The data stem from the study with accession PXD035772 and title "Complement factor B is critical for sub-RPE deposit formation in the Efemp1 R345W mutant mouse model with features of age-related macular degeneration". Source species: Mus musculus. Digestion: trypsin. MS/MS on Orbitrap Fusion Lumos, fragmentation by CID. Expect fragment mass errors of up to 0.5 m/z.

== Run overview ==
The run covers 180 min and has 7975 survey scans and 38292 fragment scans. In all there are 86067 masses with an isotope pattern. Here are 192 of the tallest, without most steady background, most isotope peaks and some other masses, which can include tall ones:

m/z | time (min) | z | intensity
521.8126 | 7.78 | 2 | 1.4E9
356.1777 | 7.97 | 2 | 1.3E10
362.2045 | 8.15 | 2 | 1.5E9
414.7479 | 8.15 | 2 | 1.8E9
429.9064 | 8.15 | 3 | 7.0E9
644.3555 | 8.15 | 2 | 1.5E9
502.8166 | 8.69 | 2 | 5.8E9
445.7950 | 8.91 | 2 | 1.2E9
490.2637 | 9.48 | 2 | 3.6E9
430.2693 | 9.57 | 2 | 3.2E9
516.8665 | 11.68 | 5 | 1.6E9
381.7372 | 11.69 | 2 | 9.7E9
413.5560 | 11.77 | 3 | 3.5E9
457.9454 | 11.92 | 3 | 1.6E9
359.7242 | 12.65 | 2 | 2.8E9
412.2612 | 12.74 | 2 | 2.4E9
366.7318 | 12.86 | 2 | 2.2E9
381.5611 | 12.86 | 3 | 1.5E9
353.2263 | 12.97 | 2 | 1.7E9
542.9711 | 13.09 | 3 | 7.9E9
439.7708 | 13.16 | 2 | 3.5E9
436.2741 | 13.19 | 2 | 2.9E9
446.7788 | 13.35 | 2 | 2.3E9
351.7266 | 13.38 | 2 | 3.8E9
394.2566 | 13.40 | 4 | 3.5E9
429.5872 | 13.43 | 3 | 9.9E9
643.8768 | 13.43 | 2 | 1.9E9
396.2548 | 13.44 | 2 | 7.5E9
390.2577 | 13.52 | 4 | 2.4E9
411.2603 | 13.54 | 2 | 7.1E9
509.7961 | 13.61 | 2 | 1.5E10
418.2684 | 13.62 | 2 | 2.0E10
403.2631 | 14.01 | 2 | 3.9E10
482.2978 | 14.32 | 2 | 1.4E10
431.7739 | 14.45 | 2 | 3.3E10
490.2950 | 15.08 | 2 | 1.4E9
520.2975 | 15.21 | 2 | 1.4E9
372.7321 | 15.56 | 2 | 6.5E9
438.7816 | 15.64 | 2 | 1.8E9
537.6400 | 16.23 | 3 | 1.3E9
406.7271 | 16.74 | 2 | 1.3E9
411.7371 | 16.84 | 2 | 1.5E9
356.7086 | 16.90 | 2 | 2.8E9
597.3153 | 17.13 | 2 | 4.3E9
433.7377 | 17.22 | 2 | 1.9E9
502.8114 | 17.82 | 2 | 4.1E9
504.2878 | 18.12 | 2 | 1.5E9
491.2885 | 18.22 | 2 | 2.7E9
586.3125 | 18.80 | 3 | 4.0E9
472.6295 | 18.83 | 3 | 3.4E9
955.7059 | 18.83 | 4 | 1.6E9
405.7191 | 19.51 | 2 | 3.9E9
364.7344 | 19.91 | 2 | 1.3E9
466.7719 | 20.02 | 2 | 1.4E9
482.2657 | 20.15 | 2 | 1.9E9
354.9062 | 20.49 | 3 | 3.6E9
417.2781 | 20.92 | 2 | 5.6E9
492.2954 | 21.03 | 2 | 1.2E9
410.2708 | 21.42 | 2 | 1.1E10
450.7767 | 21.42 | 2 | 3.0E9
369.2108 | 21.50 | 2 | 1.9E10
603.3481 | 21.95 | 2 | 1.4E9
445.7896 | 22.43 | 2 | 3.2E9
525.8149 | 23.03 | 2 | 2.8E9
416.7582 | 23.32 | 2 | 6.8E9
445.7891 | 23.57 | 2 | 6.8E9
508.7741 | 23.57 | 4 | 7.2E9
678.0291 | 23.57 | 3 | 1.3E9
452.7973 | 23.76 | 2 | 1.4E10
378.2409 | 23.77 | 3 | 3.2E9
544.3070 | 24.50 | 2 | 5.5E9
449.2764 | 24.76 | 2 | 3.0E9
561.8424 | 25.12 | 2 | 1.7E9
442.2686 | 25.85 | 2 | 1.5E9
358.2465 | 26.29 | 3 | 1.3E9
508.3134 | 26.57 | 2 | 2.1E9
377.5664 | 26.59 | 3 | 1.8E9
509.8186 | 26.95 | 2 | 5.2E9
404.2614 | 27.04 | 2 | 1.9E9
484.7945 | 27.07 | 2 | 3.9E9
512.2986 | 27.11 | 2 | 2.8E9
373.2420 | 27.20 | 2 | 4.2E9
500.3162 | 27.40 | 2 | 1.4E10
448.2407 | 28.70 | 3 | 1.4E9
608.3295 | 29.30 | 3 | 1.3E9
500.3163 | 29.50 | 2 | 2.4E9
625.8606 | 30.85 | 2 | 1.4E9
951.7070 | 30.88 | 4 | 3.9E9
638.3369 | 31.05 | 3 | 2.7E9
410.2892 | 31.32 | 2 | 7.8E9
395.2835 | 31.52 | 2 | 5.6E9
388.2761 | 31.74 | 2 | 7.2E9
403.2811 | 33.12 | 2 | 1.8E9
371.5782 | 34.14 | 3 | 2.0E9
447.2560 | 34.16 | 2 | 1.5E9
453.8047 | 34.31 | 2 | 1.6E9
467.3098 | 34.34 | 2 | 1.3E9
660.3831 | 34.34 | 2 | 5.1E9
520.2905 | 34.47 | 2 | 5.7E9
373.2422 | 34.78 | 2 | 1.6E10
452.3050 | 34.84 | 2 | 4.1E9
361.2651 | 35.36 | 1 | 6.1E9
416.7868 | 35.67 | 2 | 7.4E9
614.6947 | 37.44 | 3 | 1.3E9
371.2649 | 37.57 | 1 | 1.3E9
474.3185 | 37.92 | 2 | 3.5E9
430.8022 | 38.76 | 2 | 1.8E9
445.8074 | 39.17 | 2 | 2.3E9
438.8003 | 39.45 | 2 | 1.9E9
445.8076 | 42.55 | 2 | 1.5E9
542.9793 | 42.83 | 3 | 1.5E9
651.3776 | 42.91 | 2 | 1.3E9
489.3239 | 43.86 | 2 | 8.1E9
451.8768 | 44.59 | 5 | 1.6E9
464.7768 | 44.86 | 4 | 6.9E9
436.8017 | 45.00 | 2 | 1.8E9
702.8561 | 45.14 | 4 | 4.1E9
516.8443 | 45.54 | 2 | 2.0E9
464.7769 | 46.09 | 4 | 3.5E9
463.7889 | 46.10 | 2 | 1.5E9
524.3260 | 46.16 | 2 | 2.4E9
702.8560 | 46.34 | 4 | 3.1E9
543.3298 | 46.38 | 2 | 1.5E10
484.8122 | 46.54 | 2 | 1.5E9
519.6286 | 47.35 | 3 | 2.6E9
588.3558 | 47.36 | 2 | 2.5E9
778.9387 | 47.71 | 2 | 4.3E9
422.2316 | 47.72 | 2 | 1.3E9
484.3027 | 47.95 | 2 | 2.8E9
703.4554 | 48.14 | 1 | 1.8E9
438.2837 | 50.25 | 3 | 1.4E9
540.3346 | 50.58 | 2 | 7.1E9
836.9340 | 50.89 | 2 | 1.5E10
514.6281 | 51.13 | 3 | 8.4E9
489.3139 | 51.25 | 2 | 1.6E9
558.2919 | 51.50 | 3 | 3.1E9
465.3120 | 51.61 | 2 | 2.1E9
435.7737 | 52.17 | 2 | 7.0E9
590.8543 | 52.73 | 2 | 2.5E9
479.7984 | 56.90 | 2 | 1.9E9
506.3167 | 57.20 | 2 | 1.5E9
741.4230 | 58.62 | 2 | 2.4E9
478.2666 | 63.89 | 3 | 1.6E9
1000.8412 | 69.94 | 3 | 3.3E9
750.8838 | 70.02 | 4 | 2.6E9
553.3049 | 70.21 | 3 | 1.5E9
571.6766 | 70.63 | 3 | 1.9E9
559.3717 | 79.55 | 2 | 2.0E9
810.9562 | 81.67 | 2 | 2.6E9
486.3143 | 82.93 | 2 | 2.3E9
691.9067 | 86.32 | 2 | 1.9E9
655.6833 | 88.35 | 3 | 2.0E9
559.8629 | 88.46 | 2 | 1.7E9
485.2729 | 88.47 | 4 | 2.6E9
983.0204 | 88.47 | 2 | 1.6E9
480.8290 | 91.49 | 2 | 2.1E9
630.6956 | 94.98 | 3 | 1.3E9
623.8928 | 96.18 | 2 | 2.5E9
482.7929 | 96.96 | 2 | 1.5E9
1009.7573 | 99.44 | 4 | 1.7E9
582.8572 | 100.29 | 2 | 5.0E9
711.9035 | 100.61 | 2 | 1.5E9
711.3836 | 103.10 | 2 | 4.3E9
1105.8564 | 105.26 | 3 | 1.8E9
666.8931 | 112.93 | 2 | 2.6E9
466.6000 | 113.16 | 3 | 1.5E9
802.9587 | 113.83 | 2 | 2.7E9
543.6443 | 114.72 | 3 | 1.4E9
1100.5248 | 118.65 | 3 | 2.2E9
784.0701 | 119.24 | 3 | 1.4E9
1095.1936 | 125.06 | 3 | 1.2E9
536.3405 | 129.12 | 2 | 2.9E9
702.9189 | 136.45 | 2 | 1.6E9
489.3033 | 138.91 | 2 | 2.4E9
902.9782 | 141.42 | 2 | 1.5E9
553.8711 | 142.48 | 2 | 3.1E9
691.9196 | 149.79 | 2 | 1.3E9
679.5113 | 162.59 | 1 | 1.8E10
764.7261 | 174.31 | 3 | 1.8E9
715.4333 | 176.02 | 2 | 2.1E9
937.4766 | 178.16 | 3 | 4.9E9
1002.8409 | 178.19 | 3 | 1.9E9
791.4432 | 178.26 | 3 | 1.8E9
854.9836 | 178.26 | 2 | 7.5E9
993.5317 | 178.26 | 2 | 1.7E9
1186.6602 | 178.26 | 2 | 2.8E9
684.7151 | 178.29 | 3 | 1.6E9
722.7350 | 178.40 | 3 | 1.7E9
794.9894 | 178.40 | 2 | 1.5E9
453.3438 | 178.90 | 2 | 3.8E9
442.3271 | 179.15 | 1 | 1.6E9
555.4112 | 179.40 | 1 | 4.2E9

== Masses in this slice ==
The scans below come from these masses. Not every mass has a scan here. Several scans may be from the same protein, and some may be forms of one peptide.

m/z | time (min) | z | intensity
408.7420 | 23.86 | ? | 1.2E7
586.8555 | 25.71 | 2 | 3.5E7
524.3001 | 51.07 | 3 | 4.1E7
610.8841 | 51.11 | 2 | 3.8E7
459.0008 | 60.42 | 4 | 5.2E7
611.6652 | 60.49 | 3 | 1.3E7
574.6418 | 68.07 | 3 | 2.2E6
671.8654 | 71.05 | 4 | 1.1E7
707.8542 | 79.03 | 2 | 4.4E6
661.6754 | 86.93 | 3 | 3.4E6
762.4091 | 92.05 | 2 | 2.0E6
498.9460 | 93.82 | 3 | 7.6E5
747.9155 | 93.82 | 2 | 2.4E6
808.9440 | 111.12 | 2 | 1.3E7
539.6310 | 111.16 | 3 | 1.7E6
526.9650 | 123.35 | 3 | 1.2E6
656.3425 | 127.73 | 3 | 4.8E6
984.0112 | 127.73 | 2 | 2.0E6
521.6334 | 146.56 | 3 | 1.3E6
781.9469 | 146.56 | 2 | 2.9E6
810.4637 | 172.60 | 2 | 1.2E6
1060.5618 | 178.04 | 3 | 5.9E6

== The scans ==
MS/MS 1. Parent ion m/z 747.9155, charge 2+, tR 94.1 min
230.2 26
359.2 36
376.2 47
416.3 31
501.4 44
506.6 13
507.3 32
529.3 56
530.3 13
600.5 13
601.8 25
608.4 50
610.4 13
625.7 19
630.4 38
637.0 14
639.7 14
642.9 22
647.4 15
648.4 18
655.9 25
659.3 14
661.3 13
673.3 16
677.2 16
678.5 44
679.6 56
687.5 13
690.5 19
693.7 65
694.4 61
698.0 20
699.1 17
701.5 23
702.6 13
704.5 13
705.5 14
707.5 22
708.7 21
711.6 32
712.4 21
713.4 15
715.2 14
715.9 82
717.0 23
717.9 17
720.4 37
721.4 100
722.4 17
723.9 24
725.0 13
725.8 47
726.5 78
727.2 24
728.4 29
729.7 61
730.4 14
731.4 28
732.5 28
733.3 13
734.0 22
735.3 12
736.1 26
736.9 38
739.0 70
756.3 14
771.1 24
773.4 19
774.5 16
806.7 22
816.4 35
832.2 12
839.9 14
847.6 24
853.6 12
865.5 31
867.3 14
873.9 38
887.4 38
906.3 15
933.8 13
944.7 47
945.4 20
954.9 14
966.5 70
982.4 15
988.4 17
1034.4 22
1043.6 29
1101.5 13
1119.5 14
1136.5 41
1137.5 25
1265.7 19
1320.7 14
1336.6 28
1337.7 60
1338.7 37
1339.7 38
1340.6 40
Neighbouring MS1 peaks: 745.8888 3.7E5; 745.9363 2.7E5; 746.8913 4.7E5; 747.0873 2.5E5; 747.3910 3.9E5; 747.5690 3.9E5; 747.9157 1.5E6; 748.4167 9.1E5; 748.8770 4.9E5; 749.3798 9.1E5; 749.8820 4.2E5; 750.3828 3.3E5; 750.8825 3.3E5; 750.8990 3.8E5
Ranked matches:
- [TMT6plex]-EGITDAATMK[TMT6plex] - very strong
From: RAC-gamma serine/threonine-protein kinase (Akt3, Q9WUA6)
Matched peaks: y1+ 376.2 | y2+ 507.3 | y3+ 608.4 | y6+ 865.5 | y7+ 966.5 | y9+ 1136.5 | b1+ 359.2 | b2+ 416.3 | b3+ 529.3 | b4+ 630.4 | b6+ 816.4 | b7+ 887.4 | b9+ 1119.5 | b9-H2O+ 1101.5 | a3+ 501.4 | prec-H2O++ 739.0 | b3+ 13C 530.3 | y9+ 13C 1137.5

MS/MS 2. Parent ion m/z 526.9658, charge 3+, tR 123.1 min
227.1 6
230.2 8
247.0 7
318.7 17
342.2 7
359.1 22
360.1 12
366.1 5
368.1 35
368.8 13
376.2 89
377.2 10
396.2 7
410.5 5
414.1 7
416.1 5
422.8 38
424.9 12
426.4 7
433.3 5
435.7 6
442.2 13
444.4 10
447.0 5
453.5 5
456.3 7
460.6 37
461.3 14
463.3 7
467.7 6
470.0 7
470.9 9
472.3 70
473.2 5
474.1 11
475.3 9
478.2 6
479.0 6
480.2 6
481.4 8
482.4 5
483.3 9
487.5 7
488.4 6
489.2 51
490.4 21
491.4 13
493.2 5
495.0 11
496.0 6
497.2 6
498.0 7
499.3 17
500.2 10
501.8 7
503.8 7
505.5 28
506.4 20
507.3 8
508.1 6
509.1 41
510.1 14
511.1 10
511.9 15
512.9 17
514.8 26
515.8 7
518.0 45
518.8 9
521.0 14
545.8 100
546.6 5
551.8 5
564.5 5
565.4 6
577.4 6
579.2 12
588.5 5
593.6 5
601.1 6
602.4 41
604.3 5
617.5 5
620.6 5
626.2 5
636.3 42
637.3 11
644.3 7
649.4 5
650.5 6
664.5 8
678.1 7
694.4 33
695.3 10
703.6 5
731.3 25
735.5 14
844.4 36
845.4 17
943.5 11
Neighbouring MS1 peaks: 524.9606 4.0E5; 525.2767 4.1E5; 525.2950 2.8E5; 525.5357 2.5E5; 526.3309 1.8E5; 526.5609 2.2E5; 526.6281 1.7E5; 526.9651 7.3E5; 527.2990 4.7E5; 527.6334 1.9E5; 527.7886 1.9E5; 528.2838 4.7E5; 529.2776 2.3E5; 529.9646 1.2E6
Ranked matches:
- [TMT6plex]-DEEGAIVM[Oxidation]LK[TMT6plex] - very strong
From: Spectrin beta chain, erythrocytic (Sptb, P15508)
Matched peaks: y1+ 376.2 | y2+ 489.2 | y3+ 636.3 | y3++ 318.7 | y4+ 735.5 | y4++ 368.1 | y5++ 424.9 | y6++ 460.6 | b2+ 474.1 | b5+ 731.3 | b6+ 844.4 | b6++ 422.8 | b7+ 943.5 | b7++ 472.3 | b8++ 545.8 | b9++ 602.4 | prec-H2O+++ 521.0 | y1+ 13C 377.2 | y2+ 13C 490.4 | y3+ 13C 637.3 | b6+ 13C 845.4

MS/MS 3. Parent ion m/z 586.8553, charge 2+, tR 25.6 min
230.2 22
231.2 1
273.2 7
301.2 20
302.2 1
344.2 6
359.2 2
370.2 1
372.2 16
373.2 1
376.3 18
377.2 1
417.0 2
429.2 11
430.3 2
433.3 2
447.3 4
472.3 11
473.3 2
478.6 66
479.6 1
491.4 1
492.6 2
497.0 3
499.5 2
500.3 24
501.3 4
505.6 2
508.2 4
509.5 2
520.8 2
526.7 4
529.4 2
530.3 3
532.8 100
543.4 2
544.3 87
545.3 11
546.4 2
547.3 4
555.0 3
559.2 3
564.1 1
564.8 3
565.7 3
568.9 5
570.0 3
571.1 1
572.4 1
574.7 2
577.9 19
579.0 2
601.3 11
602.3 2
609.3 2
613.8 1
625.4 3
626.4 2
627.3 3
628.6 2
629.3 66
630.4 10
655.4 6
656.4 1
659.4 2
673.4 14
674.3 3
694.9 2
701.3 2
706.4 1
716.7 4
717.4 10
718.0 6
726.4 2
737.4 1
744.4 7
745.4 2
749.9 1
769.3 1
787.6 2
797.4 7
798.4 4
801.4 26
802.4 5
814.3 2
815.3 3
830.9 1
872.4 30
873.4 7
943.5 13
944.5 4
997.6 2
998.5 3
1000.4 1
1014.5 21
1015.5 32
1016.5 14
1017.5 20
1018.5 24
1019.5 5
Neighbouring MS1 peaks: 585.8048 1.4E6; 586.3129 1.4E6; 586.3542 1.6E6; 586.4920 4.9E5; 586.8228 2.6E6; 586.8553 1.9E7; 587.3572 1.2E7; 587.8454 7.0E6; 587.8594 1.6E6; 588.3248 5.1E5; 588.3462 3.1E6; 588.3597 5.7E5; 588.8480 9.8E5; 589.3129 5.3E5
Ranked matches:
- [TMT6plex]-AAGAEPAK[TMT6plex] - very strong
From: UBX domain-containing protein 6 (Ubxn6, Q99PL6)
Matched peaks: y1+ 376.3 | y2+ 447.3 | y3+ 544.3 | y4+ 673.4 | y5+ 744.4 | y6+ 801.4 | y7+ 872.4 | b1+ 301.2 | b2+ 372.2 | b3+ 429.2 | b4+ 500.3 | b5+ 629.3 | b7+ 797.4 | y1-NH3+ 359.2 | y4-H2O+ 655.4 | a1+ 273.2 | a2+ 344.2 | a5+ 601.3 | prec-H2O++ 577.9 | b2+ 13C 373.2 | y1+ 13C 377.2 | b4+ 13C 501.3 | y3+ 13C 545.3 | b5+ 13C 630.4 | y4+ 13C 674.3 | y5+ 13C 745.4 | b7+ 13C 798.4 | y6+ 13C 802.4 | y7+ 13C 873.4

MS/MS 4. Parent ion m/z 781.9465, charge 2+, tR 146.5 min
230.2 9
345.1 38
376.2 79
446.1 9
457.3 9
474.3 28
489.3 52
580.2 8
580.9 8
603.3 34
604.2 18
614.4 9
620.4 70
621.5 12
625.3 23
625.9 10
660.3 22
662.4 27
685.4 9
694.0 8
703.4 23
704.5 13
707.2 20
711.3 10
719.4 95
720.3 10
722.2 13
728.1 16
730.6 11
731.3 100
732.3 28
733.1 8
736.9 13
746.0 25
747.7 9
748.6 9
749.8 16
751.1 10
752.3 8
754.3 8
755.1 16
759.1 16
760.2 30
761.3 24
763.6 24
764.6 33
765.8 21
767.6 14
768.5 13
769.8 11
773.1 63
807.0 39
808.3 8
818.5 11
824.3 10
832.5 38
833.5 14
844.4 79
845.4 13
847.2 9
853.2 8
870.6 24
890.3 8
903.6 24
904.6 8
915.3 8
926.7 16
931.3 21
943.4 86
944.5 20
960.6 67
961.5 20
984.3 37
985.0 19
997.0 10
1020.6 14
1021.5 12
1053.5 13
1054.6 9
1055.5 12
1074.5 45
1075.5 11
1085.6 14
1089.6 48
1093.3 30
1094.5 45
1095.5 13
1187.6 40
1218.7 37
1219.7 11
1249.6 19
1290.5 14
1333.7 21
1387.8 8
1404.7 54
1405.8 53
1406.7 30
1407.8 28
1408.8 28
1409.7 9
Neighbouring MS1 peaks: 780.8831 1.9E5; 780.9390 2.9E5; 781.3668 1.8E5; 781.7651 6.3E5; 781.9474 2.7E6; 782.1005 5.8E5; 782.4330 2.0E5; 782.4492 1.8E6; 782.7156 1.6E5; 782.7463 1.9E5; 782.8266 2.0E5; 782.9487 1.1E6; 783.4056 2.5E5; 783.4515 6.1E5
Against scan 2, this peptide measures about 16.00 Da lighter. Shared peaks include scan 2's b2+, b5+, b6+, b7+, y1+ and y2+. Moved by the same mass: scan 2's y3+ to 620.4, y4+ to 719.4.
Ranked matches:
- [TMT6plex]-DEEGAIVMLK[TMT6plex] - very strong
From: Spectrin beta chain, erythrocytic (Sptb, P15508)
Matched peaks: y1+ 376.2 | y2+ 489.3 | y3+ 620.4 | y4+ 719.4 | y5+ 832.5 | y6+ 903.6 | y7+ 960.6 | y8+ 1089.6 | y9+ 1218.7 | b1+ 345.1 | b2+ 474.3 | b3+ 603.3 | b4+ 660.3 | b5+ 731.3 | b6+ 844.4 | b7+ 943.4 | b8+ 1074.5 | b9+ 1187.6 | a2+ 446.1 | prec-H2O++ 773.1 | y3+ 13C 621.5 | y4+ 13C 720.3 | b5+ 13C 732.3 | y5+ 13C 833.5 | b6+ 13C 845.4 | y6+ 13C 904.6 | b7+ 13C 944.5 | y7+ 13C 961.5 | b8+ 13C 1075.5 | y9+ 13C 1219.7

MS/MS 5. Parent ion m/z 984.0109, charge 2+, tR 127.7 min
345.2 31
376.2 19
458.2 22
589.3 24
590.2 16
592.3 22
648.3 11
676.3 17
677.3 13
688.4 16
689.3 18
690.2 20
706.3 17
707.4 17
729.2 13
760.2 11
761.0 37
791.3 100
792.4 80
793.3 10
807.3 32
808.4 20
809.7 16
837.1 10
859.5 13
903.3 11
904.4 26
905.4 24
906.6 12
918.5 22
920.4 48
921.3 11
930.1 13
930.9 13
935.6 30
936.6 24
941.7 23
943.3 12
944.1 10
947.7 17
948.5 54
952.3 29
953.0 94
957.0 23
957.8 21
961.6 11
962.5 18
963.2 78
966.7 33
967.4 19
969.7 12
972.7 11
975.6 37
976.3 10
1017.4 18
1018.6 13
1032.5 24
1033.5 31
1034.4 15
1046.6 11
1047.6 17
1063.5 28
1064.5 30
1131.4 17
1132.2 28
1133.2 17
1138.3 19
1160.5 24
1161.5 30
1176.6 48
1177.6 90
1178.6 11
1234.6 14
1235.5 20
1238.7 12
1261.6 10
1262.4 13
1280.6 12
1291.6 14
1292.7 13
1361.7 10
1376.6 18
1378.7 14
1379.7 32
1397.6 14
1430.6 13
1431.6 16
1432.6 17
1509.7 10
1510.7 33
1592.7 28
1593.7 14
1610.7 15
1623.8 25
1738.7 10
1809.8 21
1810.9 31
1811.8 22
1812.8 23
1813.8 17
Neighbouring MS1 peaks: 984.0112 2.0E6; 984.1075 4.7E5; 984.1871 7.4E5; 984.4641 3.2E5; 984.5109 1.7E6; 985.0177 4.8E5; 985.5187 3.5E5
Ranked matches:
- [TMT6plex]-DIMSDLQQTNSEK[TMT6plex] - very strong
From: Utrophin (Utrn, E9Q6R7)
Matched peaks: y1+ 376.2 | y3+ 592.3 | y4+ 706.3 | y5+ 807.3 | y6+ 935.6 | y7+ 1063.5 | y8+ 1176.6 | y9+ 1291.6 | y10+ 1378.7 | y11+ 1509.7 | b1+ 345.2 | b2+ 458.2 | b3+ 589.3 | b4+ 676.3 | b5+ 791.3 | b6+ 904.4 | b7+ 1032.5 | b8+ 1160.5 | b9+ 1261.6 | y4-H2O+ 688.4 | y4-NH3+ 689.3 | a4+ 648.3 | y5+ 13C 808.4 | y9+ 13C 1292.7

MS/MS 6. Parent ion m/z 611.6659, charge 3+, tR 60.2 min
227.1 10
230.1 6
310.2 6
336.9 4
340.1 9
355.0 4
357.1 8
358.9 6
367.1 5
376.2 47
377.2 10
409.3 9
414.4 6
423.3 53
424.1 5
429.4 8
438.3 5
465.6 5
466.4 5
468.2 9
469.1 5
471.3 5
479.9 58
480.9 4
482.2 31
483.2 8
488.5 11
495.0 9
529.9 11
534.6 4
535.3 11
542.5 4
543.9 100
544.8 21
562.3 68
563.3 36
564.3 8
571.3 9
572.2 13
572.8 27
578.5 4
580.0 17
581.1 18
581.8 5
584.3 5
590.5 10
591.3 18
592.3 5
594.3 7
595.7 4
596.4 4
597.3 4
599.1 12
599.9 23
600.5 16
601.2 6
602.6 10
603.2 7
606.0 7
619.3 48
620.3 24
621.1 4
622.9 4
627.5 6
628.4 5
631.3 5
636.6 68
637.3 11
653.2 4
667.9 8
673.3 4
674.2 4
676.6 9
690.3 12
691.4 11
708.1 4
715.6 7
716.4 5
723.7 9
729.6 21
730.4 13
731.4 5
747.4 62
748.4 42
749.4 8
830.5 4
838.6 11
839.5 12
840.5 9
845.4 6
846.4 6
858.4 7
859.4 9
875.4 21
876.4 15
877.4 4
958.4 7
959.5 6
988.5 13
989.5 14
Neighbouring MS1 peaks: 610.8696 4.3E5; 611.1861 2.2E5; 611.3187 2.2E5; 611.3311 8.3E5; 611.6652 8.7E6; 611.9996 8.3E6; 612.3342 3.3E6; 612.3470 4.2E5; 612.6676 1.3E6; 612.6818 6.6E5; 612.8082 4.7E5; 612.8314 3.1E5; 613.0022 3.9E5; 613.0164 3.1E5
Ranked matches:
- [TMT6plex]-HDHPELQGQWK[TMT6plex] - very strong
From: Odorant-binding protein 1b (Obp1b, A2AEP0)
Matched peaks: y1+ 376.2 | y2+ 562.3 | y3+ 690.3 | y4+ 747.4 | y5+ 875.4 | y5++ 438.3 | y6+ 988.5 | y6++ 495.0 | y9++ 676.6 | b1+ 367.1 | b2+ 482.2 | b3+ 619.3 | b5+ 845.4 | b5++ 423.3 | b6+ 958.4 | b6++ 479.9 | b7++ 543.9 | b8++ 572.2 | b9++ 636.6 | b10++ 729.6 | y3-NH3+ 673.3 | b3-H2O+ 601.2 | a3+ 591.3 | y1+ 13C 377.2 | b2+ 13C 483.2 | b3+ 13C 620.3 | y5+ 13C 876.4

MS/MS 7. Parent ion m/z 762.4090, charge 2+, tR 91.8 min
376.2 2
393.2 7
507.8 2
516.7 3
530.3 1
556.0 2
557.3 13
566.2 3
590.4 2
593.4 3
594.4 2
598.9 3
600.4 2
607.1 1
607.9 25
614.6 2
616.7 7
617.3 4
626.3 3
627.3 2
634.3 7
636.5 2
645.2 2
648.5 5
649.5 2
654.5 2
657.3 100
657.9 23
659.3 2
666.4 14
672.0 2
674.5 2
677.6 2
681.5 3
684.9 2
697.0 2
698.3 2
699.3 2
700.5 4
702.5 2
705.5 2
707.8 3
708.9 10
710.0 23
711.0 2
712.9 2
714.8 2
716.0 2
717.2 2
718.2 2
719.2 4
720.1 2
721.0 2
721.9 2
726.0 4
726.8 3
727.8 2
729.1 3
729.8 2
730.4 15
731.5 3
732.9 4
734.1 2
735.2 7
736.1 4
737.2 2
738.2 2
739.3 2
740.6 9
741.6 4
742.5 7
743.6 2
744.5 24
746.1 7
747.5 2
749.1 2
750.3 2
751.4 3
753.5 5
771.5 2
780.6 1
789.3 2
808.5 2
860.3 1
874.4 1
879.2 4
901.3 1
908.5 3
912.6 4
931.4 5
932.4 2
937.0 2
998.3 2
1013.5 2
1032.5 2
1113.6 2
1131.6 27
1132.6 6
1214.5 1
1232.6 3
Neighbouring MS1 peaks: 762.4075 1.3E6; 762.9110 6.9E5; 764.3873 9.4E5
Ranked matches:
- [TMT6plex]-NSTLNTATVTVSS - moderate
From: Nuclear receptor-binding protein (Nrbp1, Q99J45), if the peptide is right
Matched peaks: y4+ 393.2 | y6+ 593.4 | b7+ 931.4 | b8+ 1032.5 | b9+ 1131.6 | b10+ 1232.6 | a4+ 617.3 | y6+ 13C 594.4 | b7+ 13C 932.4 | b9+ 13C 1132.6

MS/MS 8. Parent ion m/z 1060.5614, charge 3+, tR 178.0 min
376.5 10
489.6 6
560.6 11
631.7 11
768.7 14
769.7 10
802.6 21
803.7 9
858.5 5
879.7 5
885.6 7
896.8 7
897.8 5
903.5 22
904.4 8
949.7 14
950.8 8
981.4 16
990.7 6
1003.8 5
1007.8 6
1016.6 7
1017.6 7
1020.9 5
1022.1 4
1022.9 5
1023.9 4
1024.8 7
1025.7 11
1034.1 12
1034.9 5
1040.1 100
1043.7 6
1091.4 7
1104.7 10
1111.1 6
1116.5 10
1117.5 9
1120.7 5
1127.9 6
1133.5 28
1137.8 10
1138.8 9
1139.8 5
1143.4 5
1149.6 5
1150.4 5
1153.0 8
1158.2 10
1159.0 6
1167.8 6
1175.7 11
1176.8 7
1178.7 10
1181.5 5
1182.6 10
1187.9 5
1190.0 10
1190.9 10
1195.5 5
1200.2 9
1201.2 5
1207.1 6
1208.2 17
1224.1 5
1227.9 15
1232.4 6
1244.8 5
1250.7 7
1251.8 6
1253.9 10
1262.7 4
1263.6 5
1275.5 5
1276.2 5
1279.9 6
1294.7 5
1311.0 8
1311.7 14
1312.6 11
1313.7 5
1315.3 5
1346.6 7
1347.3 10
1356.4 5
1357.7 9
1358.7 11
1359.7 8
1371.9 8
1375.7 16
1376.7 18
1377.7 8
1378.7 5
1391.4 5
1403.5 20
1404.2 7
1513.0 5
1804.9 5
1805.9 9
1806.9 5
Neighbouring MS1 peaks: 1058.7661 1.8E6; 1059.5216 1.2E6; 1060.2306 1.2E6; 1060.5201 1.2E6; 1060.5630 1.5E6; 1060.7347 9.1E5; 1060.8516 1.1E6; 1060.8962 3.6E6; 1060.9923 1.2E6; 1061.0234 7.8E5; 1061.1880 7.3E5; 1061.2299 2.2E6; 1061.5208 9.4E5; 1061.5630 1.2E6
Ranked matches:
- [TMT6plex]-AVASEDM[Oxidation]PESLPEAEQLLQQHAAIK[TMT6plex] - very strong
From: Spectrin beta chain, erythrocytic (Sptb, P15508)
Matched peaks: y1+ 376.5 | y2+ 489.6 | y3+ 560.6 | y4+ 631.7 | y5+ 768.7 | y6+ 896.8 | y7+ 1024.8 | y8+ 1137.8 | y14++ 903.5 | y18++ 1116.5 | y19++ 1190.0 | y21++ 1311.7 | b6+ 802.6 | b7+ 949.7 | b9+ 1175.7 | b10+ 1262.7 | b11+ 1375.7 | b21++ 1275.5 | b22++ 1311.0 | y6-NH3+ 879.7 | y7-NH3+ 1007.8 | b10-H2O+ 1244.8 | b11-H2O+ 1357.7 | b6+ 13C 803.7 | y6+ 13C 897.8 | b7+ 13C 950.8 | y8+ 13C 1138.8 | b9+ 13C 1176.8

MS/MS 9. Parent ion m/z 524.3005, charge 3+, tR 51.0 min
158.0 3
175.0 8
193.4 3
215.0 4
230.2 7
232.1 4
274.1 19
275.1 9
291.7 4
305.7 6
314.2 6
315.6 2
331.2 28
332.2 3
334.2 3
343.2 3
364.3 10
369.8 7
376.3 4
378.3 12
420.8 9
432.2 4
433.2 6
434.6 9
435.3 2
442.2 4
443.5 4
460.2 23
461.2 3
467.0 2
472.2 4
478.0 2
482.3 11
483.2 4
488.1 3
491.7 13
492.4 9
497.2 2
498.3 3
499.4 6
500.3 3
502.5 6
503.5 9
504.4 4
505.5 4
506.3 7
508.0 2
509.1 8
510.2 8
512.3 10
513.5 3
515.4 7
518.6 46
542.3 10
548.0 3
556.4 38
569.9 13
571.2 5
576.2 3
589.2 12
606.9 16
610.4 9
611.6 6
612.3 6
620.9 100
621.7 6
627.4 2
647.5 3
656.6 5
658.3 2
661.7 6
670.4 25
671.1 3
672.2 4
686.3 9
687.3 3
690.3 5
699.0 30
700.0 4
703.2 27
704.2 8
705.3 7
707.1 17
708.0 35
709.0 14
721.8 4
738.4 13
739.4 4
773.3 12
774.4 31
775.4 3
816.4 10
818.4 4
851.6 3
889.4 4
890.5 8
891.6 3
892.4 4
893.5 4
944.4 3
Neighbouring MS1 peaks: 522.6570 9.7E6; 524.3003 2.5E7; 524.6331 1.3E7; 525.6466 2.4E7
Ranked matches:
- [TMT6plex]-RIQQLNEEVGR - very strong
From: Nucleoprotein TPR (Tpr, F6ZDS4)
Matched peaks: y1+ 175.0 | y2+ 232.1 | y3+ 331.2 | y4+ 460.2 | y5+ 589.2 | y6+ 703.2 | y7+ 816.4 | y8+ 944.4 | b2+ 499.4 | b3+ 627.4 | b4++ 378.3 | b5++ 434.6 | b6++ 491.7 | b7++ 556.4 | b8++ 620.9 | b9++ 670.4 | b10++ 699.0 | b2-NH3+ 482.3 | b3-NH3+ 610.4 | b4-NH3+ 738.4 | prec-H2O+++ 518.6 | y4+ 13C 461.2 | b2-NH3+ 13C 483.2 | y6+ 13C 704.2 | b4-NH3+ 13C 739.4

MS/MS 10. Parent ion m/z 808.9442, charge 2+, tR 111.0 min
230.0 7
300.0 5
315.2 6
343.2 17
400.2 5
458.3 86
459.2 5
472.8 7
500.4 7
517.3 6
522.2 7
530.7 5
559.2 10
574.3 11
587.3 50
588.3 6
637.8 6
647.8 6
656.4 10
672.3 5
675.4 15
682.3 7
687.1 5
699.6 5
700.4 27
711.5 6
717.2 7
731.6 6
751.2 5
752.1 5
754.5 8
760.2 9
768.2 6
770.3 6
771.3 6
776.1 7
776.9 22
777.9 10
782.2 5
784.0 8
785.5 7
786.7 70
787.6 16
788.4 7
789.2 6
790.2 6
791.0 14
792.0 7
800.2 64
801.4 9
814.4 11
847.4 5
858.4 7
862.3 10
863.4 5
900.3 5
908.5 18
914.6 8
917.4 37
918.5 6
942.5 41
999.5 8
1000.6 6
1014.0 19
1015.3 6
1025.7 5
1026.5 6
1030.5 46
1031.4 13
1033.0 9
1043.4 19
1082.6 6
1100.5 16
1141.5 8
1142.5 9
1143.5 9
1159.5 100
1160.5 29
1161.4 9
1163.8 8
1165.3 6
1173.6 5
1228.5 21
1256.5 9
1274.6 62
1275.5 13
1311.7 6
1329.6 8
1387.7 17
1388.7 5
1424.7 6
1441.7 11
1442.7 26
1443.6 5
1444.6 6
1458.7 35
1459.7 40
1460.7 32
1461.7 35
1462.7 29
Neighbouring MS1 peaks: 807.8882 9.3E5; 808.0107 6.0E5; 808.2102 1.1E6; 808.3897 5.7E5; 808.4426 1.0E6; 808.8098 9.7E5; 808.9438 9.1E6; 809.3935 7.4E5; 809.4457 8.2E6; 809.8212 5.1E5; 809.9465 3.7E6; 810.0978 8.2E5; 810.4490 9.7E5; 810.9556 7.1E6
Ranked matches:
- [TMT6plex]-LDELNQTGQTLR - very strong
From: Utrophin (Utrn, E9Q6R7)
Matched peaks: y4+ 517.3 | y5+ 574.3 | y6+ 675.4 | y8+ 917.4 | y9+ 1030.5 | y10+ 1159.5 | y11+ 1274.6 | y11++ 637.8 | b1+ 343.2 | b2+ 458.3 | b3+ 587.3 | b4+ 700.4 | b5+ 814.4 | b6+ 942.5 | b7+ 1043.4 | b8+ 1100.5 | b9+ 1228.5 | b10+ 1329.6 | b11+ 1442.7 | y8-NH3+ 900.3 | y10-H2O+ 1141.5 | y10-NH3+ 1142.5 | y11-H2O+ 1256.5 | b4-H2O+ 682.3 | b7-NH3+ 1026.5 | b8-H2O+ 1082.6 | b10-H2O+ 1311.7 | b11-H2O+ 1424.7 | a1+ 315.2 | a3+ 559.2 | a4+ 672.3 | prec-H2O++ 800.2 | b3+ 13C 588.3 | y8+ 13C 918.5 | y9+ 13C 1031.4 | y10+ 13C 1160.5 | y11+ 13C 1275.5 | b11+ 13C 1443.6

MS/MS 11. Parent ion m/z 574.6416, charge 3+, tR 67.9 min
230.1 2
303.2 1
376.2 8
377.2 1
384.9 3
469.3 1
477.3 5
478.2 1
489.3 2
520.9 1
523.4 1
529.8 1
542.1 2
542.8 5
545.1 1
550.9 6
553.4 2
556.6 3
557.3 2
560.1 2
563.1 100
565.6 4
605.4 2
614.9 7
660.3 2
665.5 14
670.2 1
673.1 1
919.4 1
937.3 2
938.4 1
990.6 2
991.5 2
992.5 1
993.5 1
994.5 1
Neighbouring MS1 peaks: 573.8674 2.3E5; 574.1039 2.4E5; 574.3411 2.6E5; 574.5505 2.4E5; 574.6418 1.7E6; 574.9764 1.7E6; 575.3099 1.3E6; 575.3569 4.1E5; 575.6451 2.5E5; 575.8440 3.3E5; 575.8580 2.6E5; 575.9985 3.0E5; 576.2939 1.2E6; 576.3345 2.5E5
Ranked matches: no confident match

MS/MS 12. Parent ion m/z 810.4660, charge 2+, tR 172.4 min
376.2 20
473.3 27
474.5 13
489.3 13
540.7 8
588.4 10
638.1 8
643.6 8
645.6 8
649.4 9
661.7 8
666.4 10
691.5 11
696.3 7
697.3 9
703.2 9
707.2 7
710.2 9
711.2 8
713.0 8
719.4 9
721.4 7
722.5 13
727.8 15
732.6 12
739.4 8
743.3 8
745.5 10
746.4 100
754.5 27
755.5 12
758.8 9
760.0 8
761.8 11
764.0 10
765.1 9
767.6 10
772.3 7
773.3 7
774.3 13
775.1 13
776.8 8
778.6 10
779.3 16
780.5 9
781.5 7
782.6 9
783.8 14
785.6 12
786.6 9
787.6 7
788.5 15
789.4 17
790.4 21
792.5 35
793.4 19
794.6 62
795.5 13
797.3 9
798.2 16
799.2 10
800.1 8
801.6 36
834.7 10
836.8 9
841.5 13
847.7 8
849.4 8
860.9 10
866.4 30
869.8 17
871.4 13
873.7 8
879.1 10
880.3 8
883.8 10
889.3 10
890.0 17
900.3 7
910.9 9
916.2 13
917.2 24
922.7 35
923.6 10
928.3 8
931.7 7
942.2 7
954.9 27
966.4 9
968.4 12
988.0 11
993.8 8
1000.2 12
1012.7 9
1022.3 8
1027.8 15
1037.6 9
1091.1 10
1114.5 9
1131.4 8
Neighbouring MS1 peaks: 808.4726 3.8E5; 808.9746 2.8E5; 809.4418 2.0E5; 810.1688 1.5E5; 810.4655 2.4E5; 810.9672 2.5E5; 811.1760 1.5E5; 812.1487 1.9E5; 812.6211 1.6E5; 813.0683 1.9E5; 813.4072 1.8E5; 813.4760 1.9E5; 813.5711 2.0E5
Ranked matches:
- [TMT6plex]-EFC[Carbamidomethyl]LSPPALK[TMT6plex] - strong
From: Complement component C7 (C7, D3YXF5)
Matched peaks: y1+ 376.2 | y2+ 489.3 | y5+ 754.5 | y6+ 841.5 | b3+ 666.4 | b4+ 779.3 | b5+ 866.4 | b8+ 1131.4 | prec-H2O++ 801.6 | y5+ 13C 755.5 | b4+ 13C 780.5

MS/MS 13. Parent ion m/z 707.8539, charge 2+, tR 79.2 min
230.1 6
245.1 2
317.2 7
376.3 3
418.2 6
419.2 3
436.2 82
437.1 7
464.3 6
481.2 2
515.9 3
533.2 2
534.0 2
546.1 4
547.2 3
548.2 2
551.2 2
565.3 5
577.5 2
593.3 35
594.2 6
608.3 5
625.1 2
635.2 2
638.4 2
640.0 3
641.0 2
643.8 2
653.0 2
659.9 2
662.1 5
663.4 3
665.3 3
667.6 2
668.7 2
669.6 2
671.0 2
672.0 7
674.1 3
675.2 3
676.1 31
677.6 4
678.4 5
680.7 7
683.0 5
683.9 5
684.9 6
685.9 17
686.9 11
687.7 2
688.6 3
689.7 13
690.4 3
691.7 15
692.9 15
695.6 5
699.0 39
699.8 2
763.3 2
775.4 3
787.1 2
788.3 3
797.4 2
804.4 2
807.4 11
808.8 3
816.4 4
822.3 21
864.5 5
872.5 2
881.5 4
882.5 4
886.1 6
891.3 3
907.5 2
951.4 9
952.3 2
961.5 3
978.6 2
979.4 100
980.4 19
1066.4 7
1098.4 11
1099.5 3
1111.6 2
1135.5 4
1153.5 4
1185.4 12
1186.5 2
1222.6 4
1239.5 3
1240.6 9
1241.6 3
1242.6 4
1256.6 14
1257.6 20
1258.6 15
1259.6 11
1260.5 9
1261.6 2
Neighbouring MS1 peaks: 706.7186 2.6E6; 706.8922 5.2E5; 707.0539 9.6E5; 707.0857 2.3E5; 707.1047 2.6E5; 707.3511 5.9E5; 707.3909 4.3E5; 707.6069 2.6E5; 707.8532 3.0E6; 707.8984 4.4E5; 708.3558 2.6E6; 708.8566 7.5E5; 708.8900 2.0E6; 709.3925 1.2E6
Ranked matches:
- [TMT6plex]-SFELTGDSSSR - very strong
From: Coiled-coil domain-containing protein 92 (Ccdc92, Q8VDN4)
Matched peaks: y5+ 551.2 | y6+ 608.3 | y8+ 822.3 | y9+ 951.4 | y10+ 1098.4 | b1+ 317.2 | b2+ 464.3 | b3+ 593.3 | b5+ 807.4 | b6+ 864.5 | b7+ 979.4 | b8+ 1066.4 | b9+ 1153.5 | b10+ 1240.6 | y4-H2O+ 418.2 | y5-H2O+ 533.2 | y8-H2O+ 804.4 | b7-H2O+ 961.5 | b9-H2O+ 1135.5 | b10-H2O+ 1222.6 | a3+ 565.3 | a4+ 678.4 | y4+ or a2+ 436.2 | prec-H2O++ 699.0 | b3+ 13C 594.2 | y9+ 13C 952.3 | b7+ 13C 980.4 | y10+ 13C 1099.5 | b10+ 13C 1241.6

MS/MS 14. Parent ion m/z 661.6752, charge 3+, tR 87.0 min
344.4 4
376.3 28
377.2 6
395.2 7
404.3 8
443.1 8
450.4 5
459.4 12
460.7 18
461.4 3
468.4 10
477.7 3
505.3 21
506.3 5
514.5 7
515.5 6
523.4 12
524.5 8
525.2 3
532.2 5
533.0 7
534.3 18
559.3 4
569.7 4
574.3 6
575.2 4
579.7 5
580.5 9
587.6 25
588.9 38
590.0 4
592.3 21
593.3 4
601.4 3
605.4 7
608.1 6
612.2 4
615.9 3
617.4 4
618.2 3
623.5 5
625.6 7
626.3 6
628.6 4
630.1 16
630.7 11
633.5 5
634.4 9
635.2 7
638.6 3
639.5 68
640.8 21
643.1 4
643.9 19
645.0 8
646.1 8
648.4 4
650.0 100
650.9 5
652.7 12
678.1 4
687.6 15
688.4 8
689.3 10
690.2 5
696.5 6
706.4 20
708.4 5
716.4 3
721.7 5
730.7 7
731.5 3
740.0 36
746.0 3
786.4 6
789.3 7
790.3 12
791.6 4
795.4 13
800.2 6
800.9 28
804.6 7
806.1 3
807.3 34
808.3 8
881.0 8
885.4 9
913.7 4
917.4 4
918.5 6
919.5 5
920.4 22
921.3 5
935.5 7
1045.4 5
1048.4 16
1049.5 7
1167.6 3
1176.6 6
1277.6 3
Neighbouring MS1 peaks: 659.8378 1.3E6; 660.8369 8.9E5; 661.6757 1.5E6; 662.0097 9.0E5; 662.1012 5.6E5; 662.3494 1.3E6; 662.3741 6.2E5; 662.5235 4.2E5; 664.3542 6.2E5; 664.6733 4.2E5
Relative to scan 5, the neutral mass is about 16.00 Da heavier. Shared peaks include that scan's y1+, y3+, y4+ and y6+. Shifted by that mass: that scan's b3+ to 605.4, b6+ to 920.4, b7+ to 1048.4, b9+ to 1277.6.
Ranked matches:
- [TMT6plex]-DIM[Oxidation]SDLQQTNSEK[TMT6plex] - very strong
From: Utrophin (Utrn, E9Q6R7)
Matched peaks: y1+ 376.3 | y2+ 505.3 | y3+ 592.3 | y4+ 706.4 | y6+ 935.5 | y6++ 468.4 | b3+ 605.4 | b6+ 920.4 | b6++ 460.7 | b7+ 1048.4 | b9+ 1277.6 | b9++ 639.5 | b11++ 740.0 | y3-H2O+ 574.3 | y4-H2O+ 688.4 | y4-NH3+ 689.3 | y6-H2O++ 459.4 | y7-H2O++ 523.4 | b12-H2O++ 795.4 | y5++ or b5++ 404.3 | b8++ or y8++ 588.9 | y5-NH3+ or b5-NH3+ 790.3 | b5+ or y5+ 807.3 | y1+ 13C 377.2 | y2+ 13C 506.3 | y3+ 13C 593.3 | y4-NH3+ 13C 690.2 | b6+ 13C 921.3 | b7+ 13C 1049.5

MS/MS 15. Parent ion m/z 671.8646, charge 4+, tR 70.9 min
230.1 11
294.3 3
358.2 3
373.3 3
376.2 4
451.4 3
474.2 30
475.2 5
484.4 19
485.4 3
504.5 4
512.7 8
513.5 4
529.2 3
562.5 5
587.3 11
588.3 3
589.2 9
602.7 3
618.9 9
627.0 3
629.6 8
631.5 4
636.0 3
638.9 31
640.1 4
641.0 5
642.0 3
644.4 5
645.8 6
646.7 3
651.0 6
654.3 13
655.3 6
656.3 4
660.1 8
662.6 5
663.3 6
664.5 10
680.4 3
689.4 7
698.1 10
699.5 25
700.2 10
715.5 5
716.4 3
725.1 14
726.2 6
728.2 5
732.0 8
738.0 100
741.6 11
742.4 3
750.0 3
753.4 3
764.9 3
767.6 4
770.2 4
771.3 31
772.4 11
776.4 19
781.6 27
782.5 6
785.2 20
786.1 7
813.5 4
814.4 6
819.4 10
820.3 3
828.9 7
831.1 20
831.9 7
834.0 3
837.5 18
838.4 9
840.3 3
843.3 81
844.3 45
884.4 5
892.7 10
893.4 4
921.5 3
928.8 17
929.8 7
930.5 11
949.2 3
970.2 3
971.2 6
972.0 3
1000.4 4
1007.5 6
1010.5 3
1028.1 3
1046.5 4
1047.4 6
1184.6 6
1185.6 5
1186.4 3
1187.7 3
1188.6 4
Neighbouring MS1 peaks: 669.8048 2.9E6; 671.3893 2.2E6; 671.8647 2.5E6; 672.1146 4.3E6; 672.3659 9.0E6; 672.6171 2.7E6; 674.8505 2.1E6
Ranked matches:
- [TMT6plex]-EDDRGVSQSSSALVPRPSPNK[TMT6plex] - very strong
From: Junctophilin-1 (Jph1, Q9ET80)
Matched peaks: y1+ 376.2 | y3+ 587.3 | y5+ 771.3 | y9++ 618.9 | y10++ 654.3 | y11++ 698.1 | y12++ 741.6 | y15++ 892.7 | y18+++ 699.5 | y19+++ 738.0 | b2+ 474.2 | b3+ 589.2 | b12++ 725.1 | b13++ 781.6 | b14++ 831.1 | b16+++ 638.9 | b18+++ 700.2 | y5-H2O+ 753.4 | y13++ or b5-NH3+ 785.2 | b2+ 13C 475.2 | y3+ 13C 588.3 | y5+ 13C 772.4

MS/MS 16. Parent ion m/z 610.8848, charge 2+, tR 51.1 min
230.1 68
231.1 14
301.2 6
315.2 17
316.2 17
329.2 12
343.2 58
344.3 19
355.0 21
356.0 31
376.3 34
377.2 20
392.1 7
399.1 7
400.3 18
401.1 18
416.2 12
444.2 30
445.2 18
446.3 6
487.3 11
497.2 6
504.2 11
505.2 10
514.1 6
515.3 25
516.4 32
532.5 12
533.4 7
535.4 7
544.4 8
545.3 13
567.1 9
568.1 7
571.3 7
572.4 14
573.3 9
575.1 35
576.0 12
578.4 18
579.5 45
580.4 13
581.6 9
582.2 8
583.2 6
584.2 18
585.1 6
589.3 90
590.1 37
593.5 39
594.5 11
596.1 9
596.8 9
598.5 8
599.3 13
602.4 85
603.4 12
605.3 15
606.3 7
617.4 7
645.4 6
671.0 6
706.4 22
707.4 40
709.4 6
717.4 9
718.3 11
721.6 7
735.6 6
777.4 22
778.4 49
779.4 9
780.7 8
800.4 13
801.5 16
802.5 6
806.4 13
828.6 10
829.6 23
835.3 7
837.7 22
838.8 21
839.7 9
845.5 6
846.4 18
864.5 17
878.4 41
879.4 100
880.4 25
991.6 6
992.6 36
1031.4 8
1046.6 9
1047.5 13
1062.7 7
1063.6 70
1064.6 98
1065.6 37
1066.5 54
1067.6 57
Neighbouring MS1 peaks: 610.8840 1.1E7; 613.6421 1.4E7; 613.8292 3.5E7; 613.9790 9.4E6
Ranked matches:
- [TMT6plex]-LTATTQK[TMT6plex] - strong
From: Nucleoprotein TPR (Tpr, F6ZDS4)
Matched peaks: y1+ 376.3 | y2+ 504.2 | y3+ 605.3 | y4+ 706.4 | y5+ 777.4 | y6+ 878.4 | b1+ 343.2 | b2+ 444.2 | b3+ 515.3 | b5+ 717.4 | b6+ 845.5 | b3-H2O+ 497.2 | a1+ 315.2 | a2+ 416.2 | a3+ 487.3 | y3+ 13C 606.3

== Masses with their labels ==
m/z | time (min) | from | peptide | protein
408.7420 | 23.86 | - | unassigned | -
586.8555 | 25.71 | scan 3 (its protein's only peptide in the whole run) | [TMT6plex]-AAGAEPAK[TMT6plex] | Ubxn6 (rests on one peptide)
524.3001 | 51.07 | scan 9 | [TMT6plex]-RIQQLNEEVGR | Tpr
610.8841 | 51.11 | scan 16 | [TMT6plex]-LTATTQK[TMT6plex] | Tpr
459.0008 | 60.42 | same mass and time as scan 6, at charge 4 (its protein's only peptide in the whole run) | [TMT6plex]-HDHPELQGQWK[TMT6plex] | Obp1b (rests on one peptide)
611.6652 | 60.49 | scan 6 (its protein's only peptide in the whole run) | [TMT6plex]-HDHPELQGQWK[TMT6plex] | Obp1b (rests on one peptide)
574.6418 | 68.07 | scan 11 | unassigned | -
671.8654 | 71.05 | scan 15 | [TMT6plex]-EDDRGVSQSSSALVPRPSPNK[TMT6plex] | Jph1
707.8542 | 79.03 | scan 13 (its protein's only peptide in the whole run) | [TMT6plex]-SFELTGDSSSR | Ccdc92 (rests on one peptide)
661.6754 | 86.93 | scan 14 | [TMT6plex]-DIM[Oxidation]SDLQQTNSEK[TMT6plex] | Utrn
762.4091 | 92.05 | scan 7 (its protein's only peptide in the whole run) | [TMT6plex]-NSTLNTATVTVSS (uncertain) | Nrbp1, if the peptide is right (rests on one peptide)
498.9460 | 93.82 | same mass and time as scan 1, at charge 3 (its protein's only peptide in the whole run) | [TMT6plex]-EGITDAATMK[TMT6plex] | Akt3 (rests on one peptide)
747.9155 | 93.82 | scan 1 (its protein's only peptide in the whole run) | [TMT6plex]-EGITDAATMK[TMT6plex] | Akt3 (rests on one peptide)
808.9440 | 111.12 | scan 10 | [TMT6plex]-LDELNQTGQTLR | Utrn
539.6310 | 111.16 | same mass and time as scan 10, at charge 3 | [TMT6plex]-LDELNQTGQTLR | Utrn
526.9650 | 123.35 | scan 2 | [TMT6plex]-DEEGAIVM[Oxidation]LK[TMT6plex] | Sptb
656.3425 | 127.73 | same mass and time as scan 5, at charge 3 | [TMT6plex]-DIMSDLQQTNSEK[TMT6plex] | Utrn
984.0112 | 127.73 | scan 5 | [TMT6plex]-DIMSDLQQTNSEK[TMT6plex] | Utrn
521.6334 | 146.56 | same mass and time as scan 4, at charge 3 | [TMT6plex]-DEEGAIVMLK[TMT6plex] | Sptb
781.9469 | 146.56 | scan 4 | [TMT6plex]-DEEGAIVMLK[TMT6plex] | Sptb
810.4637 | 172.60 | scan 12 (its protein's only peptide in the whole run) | [TMT6plex]-EFC[Carbamidomethyl]LSPPALK[TMT6plex] | C7 (rests on one peptide)
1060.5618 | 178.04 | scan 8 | [TMT6plex]-AVASEDM[Oxidation]PESLPEAEQLLQQHAAIK[TMT6plex] | Sptb

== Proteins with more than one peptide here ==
- Scans 2, 4 and 8: 2 peptides of Spectrin beta chain, erythrocytic (Sptb, P15508). These scans cover residues 1075-1099 and 1607-1616 of its 2128 residues.
- Scans 5, 10 and 14: 2 peptides of Utrophin (Utrn, E9Q6R7). These scans cover residues 142-154 and 745-756 of its 3430 residues.
- Scans 9 and 16: 2 peptides of Nucleoprotein TPR (Tpr, F6ZDS4). These scans cover residues 823-829 and 1441-1451 of its 2431 residues.